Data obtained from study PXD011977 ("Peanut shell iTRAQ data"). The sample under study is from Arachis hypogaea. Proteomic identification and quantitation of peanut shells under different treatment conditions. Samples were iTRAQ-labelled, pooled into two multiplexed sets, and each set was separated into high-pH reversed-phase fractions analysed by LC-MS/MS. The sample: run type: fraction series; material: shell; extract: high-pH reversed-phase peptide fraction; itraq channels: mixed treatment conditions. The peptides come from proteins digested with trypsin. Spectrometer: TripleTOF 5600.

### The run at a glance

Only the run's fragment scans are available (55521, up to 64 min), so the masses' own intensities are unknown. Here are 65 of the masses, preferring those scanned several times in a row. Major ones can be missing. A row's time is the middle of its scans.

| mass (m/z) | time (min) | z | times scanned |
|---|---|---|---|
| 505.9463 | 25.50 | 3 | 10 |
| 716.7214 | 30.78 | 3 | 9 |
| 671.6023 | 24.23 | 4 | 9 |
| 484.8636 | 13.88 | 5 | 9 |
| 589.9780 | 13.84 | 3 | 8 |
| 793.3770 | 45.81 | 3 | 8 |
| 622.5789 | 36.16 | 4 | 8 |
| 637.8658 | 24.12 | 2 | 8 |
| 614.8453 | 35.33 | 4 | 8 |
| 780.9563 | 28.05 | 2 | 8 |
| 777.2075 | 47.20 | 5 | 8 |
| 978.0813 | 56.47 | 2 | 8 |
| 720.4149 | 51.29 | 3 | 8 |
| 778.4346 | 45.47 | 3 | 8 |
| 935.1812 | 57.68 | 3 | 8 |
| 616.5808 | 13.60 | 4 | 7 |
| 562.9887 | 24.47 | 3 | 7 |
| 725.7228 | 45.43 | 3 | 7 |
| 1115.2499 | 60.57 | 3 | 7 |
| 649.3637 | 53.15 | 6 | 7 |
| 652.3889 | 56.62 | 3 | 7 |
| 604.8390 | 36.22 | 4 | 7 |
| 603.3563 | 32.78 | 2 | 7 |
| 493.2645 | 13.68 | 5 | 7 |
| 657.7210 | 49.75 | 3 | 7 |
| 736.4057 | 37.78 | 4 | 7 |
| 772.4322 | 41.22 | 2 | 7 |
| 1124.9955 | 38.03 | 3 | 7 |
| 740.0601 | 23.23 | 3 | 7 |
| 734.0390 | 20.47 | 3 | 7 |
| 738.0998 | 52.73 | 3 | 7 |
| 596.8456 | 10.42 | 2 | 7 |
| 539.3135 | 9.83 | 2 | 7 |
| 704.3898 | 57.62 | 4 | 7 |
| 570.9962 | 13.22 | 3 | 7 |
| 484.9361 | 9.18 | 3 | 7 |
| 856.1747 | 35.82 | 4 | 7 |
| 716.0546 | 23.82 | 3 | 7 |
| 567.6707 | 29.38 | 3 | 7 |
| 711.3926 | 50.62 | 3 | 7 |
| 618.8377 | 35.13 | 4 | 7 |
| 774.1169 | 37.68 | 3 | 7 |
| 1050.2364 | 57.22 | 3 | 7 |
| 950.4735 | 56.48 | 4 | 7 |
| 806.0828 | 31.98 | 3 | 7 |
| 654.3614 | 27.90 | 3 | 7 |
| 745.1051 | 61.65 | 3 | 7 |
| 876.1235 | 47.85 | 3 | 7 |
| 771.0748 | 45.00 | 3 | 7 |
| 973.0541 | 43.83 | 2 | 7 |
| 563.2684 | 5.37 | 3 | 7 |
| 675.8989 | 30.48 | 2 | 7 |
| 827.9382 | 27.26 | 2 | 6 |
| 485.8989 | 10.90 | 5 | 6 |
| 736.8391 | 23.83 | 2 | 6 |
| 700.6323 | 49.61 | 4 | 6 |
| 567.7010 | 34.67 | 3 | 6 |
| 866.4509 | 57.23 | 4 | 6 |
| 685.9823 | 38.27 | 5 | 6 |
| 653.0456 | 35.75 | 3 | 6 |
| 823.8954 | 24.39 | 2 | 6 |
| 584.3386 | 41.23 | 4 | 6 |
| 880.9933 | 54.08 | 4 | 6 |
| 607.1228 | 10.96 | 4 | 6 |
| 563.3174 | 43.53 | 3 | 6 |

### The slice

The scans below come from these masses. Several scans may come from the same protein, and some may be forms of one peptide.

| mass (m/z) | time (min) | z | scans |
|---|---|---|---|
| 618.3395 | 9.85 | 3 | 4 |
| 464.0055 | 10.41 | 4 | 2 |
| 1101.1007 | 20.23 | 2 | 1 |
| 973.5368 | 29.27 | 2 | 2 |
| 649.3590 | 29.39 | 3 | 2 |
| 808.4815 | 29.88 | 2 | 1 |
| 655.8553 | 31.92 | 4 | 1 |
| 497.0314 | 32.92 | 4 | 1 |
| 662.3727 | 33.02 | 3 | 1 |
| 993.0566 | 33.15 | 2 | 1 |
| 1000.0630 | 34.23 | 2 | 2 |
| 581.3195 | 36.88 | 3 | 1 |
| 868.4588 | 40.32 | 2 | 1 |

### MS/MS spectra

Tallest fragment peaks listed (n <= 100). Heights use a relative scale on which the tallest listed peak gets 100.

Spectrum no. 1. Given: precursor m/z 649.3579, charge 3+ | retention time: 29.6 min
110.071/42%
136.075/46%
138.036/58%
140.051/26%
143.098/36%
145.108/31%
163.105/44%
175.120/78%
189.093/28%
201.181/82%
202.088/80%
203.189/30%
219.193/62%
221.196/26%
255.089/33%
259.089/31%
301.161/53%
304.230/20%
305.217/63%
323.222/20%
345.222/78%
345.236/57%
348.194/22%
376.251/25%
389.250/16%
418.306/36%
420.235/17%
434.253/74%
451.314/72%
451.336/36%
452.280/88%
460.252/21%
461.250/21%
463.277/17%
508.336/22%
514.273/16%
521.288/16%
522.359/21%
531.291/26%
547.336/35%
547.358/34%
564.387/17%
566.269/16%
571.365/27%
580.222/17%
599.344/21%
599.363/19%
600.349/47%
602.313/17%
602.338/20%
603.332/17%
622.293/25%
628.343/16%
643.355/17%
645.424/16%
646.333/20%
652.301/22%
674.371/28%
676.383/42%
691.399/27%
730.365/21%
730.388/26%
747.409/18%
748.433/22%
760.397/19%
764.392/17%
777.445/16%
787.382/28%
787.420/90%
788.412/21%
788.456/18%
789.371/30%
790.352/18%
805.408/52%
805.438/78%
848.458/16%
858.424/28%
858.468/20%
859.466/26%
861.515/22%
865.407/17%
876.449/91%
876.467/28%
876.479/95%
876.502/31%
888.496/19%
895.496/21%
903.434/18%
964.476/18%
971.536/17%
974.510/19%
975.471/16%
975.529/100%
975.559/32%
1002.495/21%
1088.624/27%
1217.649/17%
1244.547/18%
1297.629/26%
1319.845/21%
Potential peptides:
- (+304.21)-ELEEAVLAGGAAAN(+0.98)AVR [0.98]
Source protein: DNA gyrase subunit B (Ahy_A06g026900, A0A445CM04)
Explained peaks:
| m/z | ion |
|---|---|
| 175.12 | y_1 |
| 345.22 | y_3 |
| 460.25 | y_4 |
| 531.29 | y_5 |
| 730.39 | y_8 |
| 787.42 | y_9 |
| 971.54 | y_11 |
| 434.25 | b_1 |
| 547.34 | b_2 |
| 676.38 | b_3 |
| 805.44 | b_4 |
| 876.47 | b_5 |
| 975.53 | b_6 |
| 1088.62 | b_7 |
| 858.47 | b_5-H2O |
| 643.36 | p-H2O+++ |

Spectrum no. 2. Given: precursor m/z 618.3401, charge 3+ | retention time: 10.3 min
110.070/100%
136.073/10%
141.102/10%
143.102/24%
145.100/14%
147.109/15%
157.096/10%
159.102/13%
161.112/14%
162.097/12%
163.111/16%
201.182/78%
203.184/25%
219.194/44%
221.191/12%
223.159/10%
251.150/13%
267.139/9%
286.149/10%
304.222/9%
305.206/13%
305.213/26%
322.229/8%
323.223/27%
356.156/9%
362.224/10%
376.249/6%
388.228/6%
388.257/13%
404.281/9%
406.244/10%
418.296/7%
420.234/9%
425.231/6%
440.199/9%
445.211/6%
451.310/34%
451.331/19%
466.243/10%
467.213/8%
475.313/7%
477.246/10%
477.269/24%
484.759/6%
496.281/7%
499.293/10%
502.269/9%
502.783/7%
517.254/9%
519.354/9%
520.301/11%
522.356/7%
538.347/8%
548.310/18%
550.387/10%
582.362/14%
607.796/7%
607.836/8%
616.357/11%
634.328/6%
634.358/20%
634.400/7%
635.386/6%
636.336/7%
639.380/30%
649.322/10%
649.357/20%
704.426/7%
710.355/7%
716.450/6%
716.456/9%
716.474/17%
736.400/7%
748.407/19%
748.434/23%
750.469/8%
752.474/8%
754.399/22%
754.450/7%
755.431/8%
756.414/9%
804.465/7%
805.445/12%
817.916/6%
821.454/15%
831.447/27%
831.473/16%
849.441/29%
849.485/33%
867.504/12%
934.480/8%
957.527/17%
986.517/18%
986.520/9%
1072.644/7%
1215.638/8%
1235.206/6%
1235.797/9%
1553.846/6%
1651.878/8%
Potential peptides:
- (+304.21)-TIDGGTHIDGMK(+304.21) [0.98]
Source protein: DNA gyrase subunit B (Ahy_A06g026900, A0A445CM04)
Explained peaks:
| m/z | ion |
|---|---|
| 451.31 | y_1 |
| 582.36 | y_2 |
| 639.38 | y_3 |
| 754.40 | y_4 |
| 867.50 | y_5 |
| 502.78 | y_6++ |
| 519.35 | b_2 |
| 748.41 | b_5 |
| 986.52 | b_7 |
| 636.34 | b_10++ |
| 736.40 | y_4-H2O |
| 849.49 | y_5-H2O |
| 616.36 | b_3-H2O |
| 831.45 | b_6-H2O |
| 484.76 | b_7-H2O++ |
| 110.07 | Imm-H |
| 305.21 | tag ion |

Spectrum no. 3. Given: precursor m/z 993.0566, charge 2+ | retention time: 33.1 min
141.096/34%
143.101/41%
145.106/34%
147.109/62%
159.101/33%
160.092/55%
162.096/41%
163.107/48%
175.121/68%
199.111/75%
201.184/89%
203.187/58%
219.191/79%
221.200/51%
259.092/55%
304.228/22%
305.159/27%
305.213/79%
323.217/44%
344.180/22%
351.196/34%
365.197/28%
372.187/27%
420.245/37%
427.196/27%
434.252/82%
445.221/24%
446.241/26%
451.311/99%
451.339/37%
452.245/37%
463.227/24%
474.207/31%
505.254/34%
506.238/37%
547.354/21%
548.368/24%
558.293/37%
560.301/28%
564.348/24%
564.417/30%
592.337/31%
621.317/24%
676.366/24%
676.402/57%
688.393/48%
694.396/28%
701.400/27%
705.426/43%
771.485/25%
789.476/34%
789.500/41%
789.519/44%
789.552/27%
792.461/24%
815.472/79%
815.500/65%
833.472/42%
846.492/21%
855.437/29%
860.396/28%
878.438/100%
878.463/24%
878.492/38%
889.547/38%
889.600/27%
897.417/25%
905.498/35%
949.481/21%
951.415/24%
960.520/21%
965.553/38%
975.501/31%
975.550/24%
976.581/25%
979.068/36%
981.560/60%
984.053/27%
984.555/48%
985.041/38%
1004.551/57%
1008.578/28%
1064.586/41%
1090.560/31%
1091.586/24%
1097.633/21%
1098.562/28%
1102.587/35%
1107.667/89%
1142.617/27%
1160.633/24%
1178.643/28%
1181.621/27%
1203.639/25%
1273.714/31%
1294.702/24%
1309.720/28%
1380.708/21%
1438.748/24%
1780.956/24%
Potential peptides:
- (+304.21)-ELESDPDLAFLK(+304.21) [0.90]
Source protein: Lipoxygenase (Ahy_A09g042344, A0A445BFL9)
Explained peaks:
| m/z | ion |
|---|---|
| 451.31 | y_1 |
| 1107.67 | y_7 |
| 1309.72 | y_9 |
| 1438.75 | y_10 |
| 434.25 | b_1 |
| 676.37 | b_3 |
| 878.44 | b_5 |
| 975.50 | b_6 |
| 984.05 | p-H2O++ |
| 984.56 | p-NH3++ |
| 305.21 | tag ion |

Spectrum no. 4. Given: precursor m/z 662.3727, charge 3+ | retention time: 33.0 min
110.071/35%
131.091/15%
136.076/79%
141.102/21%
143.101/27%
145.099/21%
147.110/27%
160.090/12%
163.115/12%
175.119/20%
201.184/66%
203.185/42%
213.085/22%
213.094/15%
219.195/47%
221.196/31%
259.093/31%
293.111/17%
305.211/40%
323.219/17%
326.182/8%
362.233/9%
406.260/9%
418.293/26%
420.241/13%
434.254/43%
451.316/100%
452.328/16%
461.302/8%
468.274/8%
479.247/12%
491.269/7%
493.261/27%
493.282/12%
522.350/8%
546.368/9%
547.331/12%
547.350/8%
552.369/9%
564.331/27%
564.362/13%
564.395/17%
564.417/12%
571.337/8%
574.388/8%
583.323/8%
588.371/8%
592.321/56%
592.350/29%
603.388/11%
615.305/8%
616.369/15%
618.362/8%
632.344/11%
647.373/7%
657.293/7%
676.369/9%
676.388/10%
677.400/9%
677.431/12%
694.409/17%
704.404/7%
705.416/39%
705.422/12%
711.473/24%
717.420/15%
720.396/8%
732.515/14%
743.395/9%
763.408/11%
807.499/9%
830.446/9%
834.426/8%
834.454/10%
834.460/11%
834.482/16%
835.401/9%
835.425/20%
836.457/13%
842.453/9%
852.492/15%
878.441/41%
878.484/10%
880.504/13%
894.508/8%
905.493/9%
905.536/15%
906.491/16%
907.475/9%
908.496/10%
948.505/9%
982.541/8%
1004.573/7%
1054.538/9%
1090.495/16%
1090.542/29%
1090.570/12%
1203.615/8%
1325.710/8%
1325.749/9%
The same neutral mass as scan 3, in a different charge state and at about the same time. Shared peaks include that scan's b_1, b_5 and y_1.
Potential peptides:
- (+304.21)-ELESDPDLAFLK(+304.21) [0.99]
Source protein: Lipoxygenase (Ahy_A09g042344, A0A445BFL9)
Explained peaks:
| m/z | ion |
|---|---|
| 451.32 | y_1 |
| 564.40 | y_2 |
| 711.47 | y_3 |
| 434.25 | b_1 |
| 547.33 | b_2 |
| 676.39 | b_3 |
| 763.41 | b_4 |
| 878.44 | b_5 |
| 1090.54 | b_7 |
| 1203.62 | b_8 |
| 406.26 | a_1 |
| 305.21 | tag ion |

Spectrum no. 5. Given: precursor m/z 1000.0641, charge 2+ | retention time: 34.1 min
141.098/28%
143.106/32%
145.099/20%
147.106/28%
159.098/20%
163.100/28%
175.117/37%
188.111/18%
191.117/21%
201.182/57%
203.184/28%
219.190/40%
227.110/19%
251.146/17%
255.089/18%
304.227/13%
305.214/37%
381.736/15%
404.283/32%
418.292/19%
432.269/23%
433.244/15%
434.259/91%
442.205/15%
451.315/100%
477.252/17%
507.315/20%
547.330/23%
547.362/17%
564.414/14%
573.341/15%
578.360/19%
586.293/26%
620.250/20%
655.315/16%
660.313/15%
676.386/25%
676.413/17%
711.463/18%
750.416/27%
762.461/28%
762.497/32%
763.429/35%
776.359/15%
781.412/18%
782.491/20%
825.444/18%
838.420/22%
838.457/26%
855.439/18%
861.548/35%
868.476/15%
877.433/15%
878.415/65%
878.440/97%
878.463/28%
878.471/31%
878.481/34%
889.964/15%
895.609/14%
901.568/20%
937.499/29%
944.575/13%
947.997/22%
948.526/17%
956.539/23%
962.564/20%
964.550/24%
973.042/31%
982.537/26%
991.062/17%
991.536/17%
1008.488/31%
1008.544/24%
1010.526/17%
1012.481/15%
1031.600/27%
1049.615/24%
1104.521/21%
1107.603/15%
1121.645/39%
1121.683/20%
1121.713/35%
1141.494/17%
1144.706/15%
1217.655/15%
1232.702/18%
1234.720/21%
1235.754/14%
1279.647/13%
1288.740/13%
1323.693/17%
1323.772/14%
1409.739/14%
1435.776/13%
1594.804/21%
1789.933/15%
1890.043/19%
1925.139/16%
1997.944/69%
Potential peptides:
- (+304.21)-ELESDPELAFLK(+304.21) [0.99]
Source protein: a variant or close relative of Lipoxygenase (Ahy_A09g042344, A0A445BFL9)
Explained peaks:
| m/z | ion |
|---|---|
| 451.32 | y_1 |
| 711.46 | y_3 |
| 895.61 | y_5 |
| 1121.68 | y_7 |
| 1323.77 | y_9 |
| 434.26 | b_1 |
| 547.33 | b_2 |
| 676.39 | b_3 |
| 763.43 | b_4 |
| 878.44 | b_5 |
| 1104.52 | b_7 |
| 1435.78 | y_10-NH3 |
| 991.06 | p-H2O++ |
| 991.54 | p-NH3++ |
| 305.21 | tag ion |

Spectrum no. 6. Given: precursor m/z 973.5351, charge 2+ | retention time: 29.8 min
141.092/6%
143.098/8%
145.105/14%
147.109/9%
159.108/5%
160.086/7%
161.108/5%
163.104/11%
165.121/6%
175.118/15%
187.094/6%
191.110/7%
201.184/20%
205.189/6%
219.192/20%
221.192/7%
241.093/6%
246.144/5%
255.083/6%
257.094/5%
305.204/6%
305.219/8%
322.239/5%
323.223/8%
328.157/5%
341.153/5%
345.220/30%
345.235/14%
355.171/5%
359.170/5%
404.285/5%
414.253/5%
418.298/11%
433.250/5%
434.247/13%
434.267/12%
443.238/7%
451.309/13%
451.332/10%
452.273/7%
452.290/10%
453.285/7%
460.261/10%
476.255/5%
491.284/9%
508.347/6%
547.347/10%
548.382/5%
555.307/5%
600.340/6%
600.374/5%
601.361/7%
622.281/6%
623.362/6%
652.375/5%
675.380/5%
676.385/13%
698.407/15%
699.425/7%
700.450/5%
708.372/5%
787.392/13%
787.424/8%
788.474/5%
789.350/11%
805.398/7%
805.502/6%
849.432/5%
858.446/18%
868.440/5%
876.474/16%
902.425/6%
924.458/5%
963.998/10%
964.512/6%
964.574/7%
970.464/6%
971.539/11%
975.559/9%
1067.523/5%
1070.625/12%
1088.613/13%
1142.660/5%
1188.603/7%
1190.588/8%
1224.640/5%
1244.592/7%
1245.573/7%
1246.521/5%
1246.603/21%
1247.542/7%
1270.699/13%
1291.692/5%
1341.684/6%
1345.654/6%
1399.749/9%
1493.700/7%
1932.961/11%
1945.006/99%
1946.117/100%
Same neutral mass as scan 1, at another charge and at about the same time. Shared peaks include that scan's b_1, b_2, b_3, b_5, b_7, y_1, y_3 and y_11.
Potential peptides:
- (+304.21)-ELEEAVLAGGAAAN(+0.98)AVR [0.95]
Source protein: DNA gyrase subunit B (Ahy_A06g026900, A0A445CM04)
Explained peaks:
| m/z | ion |
|---|---|
| 175.12 | y_1 |
| 345.22 | y_3 |
| 787.39 | y_9 |
| 858.45 | y_10 |
| 971.54 | y_11 |
| 1270.70 | y_14 |
| 434.25 | b_1 |
| 547.35 | b_2 |
| 676.39 | b_3 |
| 876.47 | b_5 |
| 1088.61 | b_7 |
| 787.42 | b_4-H2O |
| 1070.63 | b_7-H2O |
| 964.51 | p-H2O++ |

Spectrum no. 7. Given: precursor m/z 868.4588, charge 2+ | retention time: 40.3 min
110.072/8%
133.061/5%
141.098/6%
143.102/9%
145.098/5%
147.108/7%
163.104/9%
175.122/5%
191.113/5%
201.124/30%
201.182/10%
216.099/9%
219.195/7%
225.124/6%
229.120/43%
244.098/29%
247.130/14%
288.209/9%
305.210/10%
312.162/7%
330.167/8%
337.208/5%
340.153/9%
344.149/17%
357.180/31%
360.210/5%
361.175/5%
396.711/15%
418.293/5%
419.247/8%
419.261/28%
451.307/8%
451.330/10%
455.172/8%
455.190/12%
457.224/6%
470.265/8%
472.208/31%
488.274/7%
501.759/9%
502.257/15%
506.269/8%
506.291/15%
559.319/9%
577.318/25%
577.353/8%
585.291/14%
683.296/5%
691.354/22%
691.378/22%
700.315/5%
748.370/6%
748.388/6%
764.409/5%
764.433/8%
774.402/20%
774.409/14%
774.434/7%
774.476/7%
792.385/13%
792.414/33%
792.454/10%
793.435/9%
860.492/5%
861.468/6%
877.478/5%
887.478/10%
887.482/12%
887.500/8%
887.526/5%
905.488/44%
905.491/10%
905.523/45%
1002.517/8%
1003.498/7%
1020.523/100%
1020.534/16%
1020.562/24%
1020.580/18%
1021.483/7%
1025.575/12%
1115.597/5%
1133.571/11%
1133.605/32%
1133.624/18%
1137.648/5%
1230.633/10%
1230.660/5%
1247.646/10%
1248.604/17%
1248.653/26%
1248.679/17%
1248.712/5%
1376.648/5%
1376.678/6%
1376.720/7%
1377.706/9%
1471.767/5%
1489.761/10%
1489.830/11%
Potential peptides:
- (+304.21)-NSANTIDLDQLDI [0.99]
Source protein: DNA gyrase subunit B (Ahy_A06g026900, A0A445CM04)
Explained peaks:
| m/z | ion |
|---|---|
| 247.13 | y_2 |
| 360.21 | y_3 |
| 488.27 | y_4 |
| 1230.63 | y_11 |
| 419.26 | b_1 |
| 506.29 | b_2 |
| 577.32 | b_3 |
| 691.38 | b_4 |
| 792.41 | b_5 |
| 905.49 | b_6 |
| 1020.52 | b_7 |
| 1133.61 | b_8 |
| 1248.65 | b_9 |
| 1376.68 | b_10 |
| 1489.76 | b_11 |
| 229.12 | y_2-H2O |
| 470.27 | y_4-H2O |
| 585.29 | y_5-H2O |
| 559.32 | b_3-H2O |
| 774.40 | b_5-H2O |
| 887.48 | b_6-H2O |
| 1002.52 | b_7-H2O |
| 1003.50 | b_7-NH3 |
| 1115.60 | b_8-H2O |
| 1471.77 | b_11-H2O |
| 330.17 | int TID |
| 305.21 | tag ion |

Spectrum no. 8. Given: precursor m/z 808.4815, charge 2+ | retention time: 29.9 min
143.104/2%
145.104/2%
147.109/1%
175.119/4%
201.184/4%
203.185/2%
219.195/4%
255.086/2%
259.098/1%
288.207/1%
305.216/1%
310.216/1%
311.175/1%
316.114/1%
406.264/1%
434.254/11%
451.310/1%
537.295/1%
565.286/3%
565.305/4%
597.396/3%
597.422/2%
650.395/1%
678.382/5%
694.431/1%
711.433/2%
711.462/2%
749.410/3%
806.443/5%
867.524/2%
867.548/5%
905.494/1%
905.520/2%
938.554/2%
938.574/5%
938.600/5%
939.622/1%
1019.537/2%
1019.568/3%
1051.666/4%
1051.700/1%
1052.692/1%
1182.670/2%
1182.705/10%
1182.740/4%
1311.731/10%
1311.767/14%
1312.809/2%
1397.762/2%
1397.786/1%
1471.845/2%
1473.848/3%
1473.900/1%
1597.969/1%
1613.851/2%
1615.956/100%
Potential peptides:
- (+304.21)-EMLAGVNPVIIR [0.99]
Source protein: Lipoxygenase (Ahy_A09g042344, A0A445BFL9)
Explained peaks:
| m/z | ion |
|---|---|
| 175.12 | y_1 |
| 288.21 | y_2 |
| 711.46 | y_6 |
| 867.55 | y_8 |
| 938.57 | y_9 |
| 1051.67 | y_10 |
| 1182.71 | y_11 |
| 434.25 | b_1 |
| 565.31 | b_2 |
| 678.38 | b_3 |
| 749.41 | b_4 |
| 806.44 | b_5 |
| 905.49 | b_6 |
| 1019.54 | b_7 |
| 694.43 | y_6-NH3 |
| 1311.73 | b_10-NH3 |
| 406.26 | a_1 |
| 537.30 | a_2 |
| 650.40 | a_3 |
| 1615.96 | p |
| 310.22 | int PVI |
| 311.18 | int VNP |

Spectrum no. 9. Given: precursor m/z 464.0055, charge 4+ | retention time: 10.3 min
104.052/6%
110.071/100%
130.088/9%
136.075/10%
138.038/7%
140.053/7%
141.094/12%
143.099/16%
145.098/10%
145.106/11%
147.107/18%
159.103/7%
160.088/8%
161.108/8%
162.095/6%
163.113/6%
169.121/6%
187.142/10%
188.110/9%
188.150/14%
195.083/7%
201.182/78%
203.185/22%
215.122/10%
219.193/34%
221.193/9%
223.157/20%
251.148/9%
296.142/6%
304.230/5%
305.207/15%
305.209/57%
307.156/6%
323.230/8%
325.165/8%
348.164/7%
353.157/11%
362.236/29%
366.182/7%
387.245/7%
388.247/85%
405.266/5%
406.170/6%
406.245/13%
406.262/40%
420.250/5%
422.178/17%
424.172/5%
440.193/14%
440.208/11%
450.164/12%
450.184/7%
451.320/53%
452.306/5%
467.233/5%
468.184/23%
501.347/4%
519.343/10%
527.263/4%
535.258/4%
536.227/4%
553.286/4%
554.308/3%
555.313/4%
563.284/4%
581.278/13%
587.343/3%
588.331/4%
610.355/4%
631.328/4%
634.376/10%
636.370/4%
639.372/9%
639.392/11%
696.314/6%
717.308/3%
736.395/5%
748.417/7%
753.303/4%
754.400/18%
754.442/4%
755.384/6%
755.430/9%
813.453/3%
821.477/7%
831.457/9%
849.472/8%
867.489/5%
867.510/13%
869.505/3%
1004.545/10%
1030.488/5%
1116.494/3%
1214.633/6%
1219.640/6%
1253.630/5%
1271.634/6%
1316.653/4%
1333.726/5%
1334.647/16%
Same neutral mass as scan 2, in a different charge state and at about the same time. Shared peaks include scan 2's b_2, b_5, y_1, y_3, y_4 and y_5.
Potential peptides:
- (+304.21)-TIDGGTHIDGMK(+304.21) [0.99]
Source protein: DNA gyrase subunit B (Ahy_A06g026900, A0A445CM04)
Explained peaks:
| m/z | ion |
|---|---|
| 451.32 | y_1 |
| 639.37 | y_3 |
| 754.40 | y_4 |
| 867.49 | y_5 |
| 1004.55 | y_6 |
| 1219.64 | y_9 |
| 1334.65 | y_10 |
| 406.26 | b_1 |
| 519.34 | b_2 |
| 634.38 | b_3 |
| 748.42 | b_5 |
| 849.47 | b_6 |
| 1214.63 | b_9 |
| 1271.63 | b_10 |
| 736.40 | y_4-H2O |
| 1316.65 | y_10-H2O |
| 831.46 | b_6-H2O |
| 1253.63 | b_10-H2O |
| 353.16 | int GGTH |
| 104.05 | Imm-M |
| 110.07 | Imm-H |

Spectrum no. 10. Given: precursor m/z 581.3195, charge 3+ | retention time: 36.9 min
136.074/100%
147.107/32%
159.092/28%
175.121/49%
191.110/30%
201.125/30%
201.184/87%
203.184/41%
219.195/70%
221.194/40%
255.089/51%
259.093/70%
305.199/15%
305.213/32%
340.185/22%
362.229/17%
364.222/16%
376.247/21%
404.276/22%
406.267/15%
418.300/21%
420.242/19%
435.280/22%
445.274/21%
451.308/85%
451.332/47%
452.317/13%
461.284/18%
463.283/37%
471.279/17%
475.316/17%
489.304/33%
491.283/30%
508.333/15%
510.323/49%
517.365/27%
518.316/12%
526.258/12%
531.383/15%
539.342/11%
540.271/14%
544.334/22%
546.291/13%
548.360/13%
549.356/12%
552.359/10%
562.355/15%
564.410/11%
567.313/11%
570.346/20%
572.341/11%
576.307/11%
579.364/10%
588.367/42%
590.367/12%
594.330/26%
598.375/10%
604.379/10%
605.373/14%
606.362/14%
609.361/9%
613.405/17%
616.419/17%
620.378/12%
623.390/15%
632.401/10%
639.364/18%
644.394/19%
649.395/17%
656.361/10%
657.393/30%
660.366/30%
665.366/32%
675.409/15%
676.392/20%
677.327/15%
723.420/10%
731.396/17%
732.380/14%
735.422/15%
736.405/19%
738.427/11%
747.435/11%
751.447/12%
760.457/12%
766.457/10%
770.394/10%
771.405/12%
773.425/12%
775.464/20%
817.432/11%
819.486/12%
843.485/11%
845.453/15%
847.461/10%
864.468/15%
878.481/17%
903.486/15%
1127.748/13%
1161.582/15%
Potential peptides:
- (+304.21)-ASMAAQFAAEATLR [0.90]
Source protein: a variant or close relative of DNA gyrase subunit B (Ahy_A06g026900, A0A445CM04)
Explained peaks:
| m/z | ion |
|---|---|
| 175.12 | y_1 |
| 660.37 | y_6 |
| 731.40 | y_7 |
| 878.48 | y_8 |
| 376.25 | b_1 |
| 463.28 | b_2 |
| 594.33 | b_3 |
| 665.37 | b_4 |
| 736.41 | b_5 |
| 864.47 | b_6 |
| 445.27 | b_2-H2O |
| 576.31 | b_3-H2O |
| 435.28 | a_2 |
| 305.21 | tag ion |

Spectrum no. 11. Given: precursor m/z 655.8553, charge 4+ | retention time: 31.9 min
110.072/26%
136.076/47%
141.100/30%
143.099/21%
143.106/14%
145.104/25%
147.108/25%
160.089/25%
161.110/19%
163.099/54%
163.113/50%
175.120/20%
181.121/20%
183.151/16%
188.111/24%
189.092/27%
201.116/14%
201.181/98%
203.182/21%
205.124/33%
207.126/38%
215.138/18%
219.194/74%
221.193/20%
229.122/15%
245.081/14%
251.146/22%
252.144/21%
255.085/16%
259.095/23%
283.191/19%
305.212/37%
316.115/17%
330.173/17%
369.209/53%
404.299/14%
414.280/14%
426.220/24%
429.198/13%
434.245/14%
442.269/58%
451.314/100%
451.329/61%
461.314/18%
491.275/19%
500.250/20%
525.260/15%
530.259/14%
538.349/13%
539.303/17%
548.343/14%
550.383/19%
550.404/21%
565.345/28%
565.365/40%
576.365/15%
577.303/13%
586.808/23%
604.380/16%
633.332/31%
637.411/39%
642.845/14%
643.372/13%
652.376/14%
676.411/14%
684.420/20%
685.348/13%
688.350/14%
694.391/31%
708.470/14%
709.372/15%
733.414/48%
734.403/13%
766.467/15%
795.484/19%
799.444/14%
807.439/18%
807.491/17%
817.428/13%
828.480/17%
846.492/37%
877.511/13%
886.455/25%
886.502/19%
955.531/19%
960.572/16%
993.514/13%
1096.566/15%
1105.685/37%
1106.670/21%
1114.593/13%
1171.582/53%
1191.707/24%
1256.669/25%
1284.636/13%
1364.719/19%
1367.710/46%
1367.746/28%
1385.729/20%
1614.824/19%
Potential peptides:
- (+304.21)-HLEN(+0.98)SLDGLTIDEALENK(+304.21) [0.95]
Source protein: Lipoxygenase (Ahy_A09g042344, A0A445BFL9)
Explained peaks:
| m/z | ion |
|---|---|
| 451.31 | y_1 |
| 565.37 | y_2 |
| 694.39 | y_3 |
| 807.49 | y_4 |
| 442.27 | b_1 |
| 886.46 | b_5 |
| 1171.58 | b_8 |
| 642.85 | b_9++ |
| 1385.73 | b_10 |
| 548.34 | y_2-NH3 |
| 491.28 | b_6-H2O++ |
| 1096.57 | b_7-H2O |
| 577.30 | b_8-H2O++ |
| 1367.71 | b_10-H2O |
| 414.28 | a_1 |
| 316.12 | int DEA |
| 429.20 | int IDEA |
| 110.07 | Imm-H |
| 305.21 | tag ion |

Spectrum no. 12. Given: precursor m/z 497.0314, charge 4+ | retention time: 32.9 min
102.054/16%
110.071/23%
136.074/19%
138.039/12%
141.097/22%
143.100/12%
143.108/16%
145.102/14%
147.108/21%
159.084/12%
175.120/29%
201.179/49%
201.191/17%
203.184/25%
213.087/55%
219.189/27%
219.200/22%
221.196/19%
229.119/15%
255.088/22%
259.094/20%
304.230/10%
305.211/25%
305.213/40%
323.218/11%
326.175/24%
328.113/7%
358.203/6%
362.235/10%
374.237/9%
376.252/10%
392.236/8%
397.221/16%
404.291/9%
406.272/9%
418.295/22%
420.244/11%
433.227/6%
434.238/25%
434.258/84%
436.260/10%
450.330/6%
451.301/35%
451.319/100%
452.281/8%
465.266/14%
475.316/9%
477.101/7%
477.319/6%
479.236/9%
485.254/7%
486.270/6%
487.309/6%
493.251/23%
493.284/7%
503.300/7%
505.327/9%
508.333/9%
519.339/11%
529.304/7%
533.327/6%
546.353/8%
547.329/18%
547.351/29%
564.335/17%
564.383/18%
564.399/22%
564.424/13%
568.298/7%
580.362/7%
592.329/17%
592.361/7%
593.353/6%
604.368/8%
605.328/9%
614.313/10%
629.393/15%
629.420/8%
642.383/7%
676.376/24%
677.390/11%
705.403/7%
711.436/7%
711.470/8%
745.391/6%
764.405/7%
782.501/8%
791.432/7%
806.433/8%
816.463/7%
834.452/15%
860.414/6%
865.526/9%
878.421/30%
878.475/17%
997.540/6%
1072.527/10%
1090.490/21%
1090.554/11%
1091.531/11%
The same neutral mass as scan 4, in a different charge state and at about the same time. The peaks in common include scan 4's b_1, b_2, b_3, b_5, y_1, y_2 and y_3.
Potential peptides:
- (+304.21)-ELESDPDLAFLK(+304.21) [0.99]
Source protein: Lipoxygenase (Ahy_A09g042344, A0A445BFL9)
Explained peaks:
| m/z | ion |
|---|---|
| 451.32 | y_1 |
| 564.40 | y_2 |
| 711.47 | y_3 |
| 782.50 | y_4 |
| 434.26 | b_1 |
| 547.33 | b_2 |
| 676.38 | b_3 |
| 878.42 | b_5 |
| 745.39 | b_4-H2O |
| 860.41 | b_5-H2O |
| 1072.53 | b_7-H2O |
| 519.34 | a_2 |
| 102.05 | Imm-E |
| 305.21 | tag ion |

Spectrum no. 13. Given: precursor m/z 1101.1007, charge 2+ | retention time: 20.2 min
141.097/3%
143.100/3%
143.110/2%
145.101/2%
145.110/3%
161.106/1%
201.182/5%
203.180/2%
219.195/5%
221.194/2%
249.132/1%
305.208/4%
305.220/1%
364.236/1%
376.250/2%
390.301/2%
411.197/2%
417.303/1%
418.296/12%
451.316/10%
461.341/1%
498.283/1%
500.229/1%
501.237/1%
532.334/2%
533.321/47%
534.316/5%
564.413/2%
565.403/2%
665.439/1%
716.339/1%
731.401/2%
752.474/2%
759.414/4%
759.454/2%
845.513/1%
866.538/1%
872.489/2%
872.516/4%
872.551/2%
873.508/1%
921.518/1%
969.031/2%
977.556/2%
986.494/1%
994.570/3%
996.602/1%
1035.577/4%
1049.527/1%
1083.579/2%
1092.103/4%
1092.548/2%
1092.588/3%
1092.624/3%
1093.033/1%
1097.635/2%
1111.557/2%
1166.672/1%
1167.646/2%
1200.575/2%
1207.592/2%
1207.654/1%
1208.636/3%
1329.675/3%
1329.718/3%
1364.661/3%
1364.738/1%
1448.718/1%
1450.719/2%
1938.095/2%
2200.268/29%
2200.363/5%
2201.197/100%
Potential peptides:
- (+304.21)-LDPEIYGDQNSTIK(+304.21) [0.99]
Source protein: Lipoxygenase (Ahy_A09g042344, A0A445BFL9)
Explained peaks:
| m/z | ion |
|---|---|
| 451.32 | y_1 |
| 564.41 | y_2 |
| 665.44 | y_3 |
| 752.47 | y_4 |
| 866.54 | y_5 |
| 994.57 | y_6 |
| 1329.68 | y_9 |
| 418.30 | b_1 |
| 533.32 | b_2 |
| 759.41 | b_4 |
| 872.52 | b_5 |
| 1035.58 | b_6 |
| 1092.59 | b_7 |
| 1207.59 | b_8 |
| 977.56 | y_6-NH3 |
| 390.30 | a_1 |
| 1092.10 | p-H2O++ |

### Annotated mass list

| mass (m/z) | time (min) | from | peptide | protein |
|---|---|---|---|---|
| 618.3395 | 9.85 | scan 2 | (+304.21)-TIDGGTHIDGMK(+304.21) | DNA gyrase subunit B (A0A445CM04) |
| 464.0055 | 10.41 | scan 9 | (+304.21)-TIDGGTHIDGMK(+304.21) | DNA gyrase subunit B (A0A445CM04) |
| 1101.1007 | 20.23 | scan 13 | (+304.21)-LDPEIYGDQNSTIK(+304.21) | Lipoxygenase (A0A445BFL9) |
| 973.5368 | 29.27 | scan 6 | (+304.21)-ELEEAVLAGGAAAN(+0.98)AVR | DNA gyrase subunit B (A0A445CM04) |
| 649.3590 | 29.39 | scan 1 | (+304.21)-ELEEAVLAGGAAAN(+0.98)AVR | DNA gyrase subunit B (A0A445CM04) |
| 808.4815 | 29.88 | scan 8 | (+304.21)-EMLAGVNPVIIR | Lipoxygenase (A0A445BFL9) |
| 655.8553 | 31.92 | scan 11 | (+304.21)-HLEN(+0.98)SLDGLTIDEALENK(+304.21) | Lipoxygenase (A0A445BFL9) |
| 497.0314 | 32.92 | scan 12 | (+304.21)-ELESDPDLAFLK(+304.21) | Lipoxygenase (A0A445BFL9) |
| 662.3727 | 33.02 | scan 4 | (+304.21)-ELESDPDLAFLK(+304.21) | Lipoxygenase (A0A445BFL9) |
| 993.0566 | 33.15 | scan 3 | (+304.21)-ELESDPDLAFLK(+304.21) | Lipoxygenase (A0A445BFL9) |
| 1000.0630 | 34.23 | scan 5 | (+304.21)-ELESDPELAFLK(+304.21) | a variant or close relative of Lipoxygenase (A0A445BFL9) |
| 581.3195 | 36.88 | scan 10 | (+304.21)-ASMAAQFAAEATLR | a variant or close relative of DNA gyrase subunit B (A0A445CM04) |
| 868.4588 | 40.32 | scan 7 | (+304.21)-NSANTIDLDQLDI | DNA gyrase subunit B (A0A445CM04) |

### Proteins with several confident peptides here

- Scans 1, 2, 6, 7, 9 and 10: 4 peptides of DNA gyrase subunit B (Ahy_A06g026900, A0A445CM04) or of its close relatives.
- Scans 3, 4, 5, 8, 11, 12 and 13: 5 peptides of Lipoxygenase (Ahy_A09g042344, A0A445BFL9) or of its close relatives.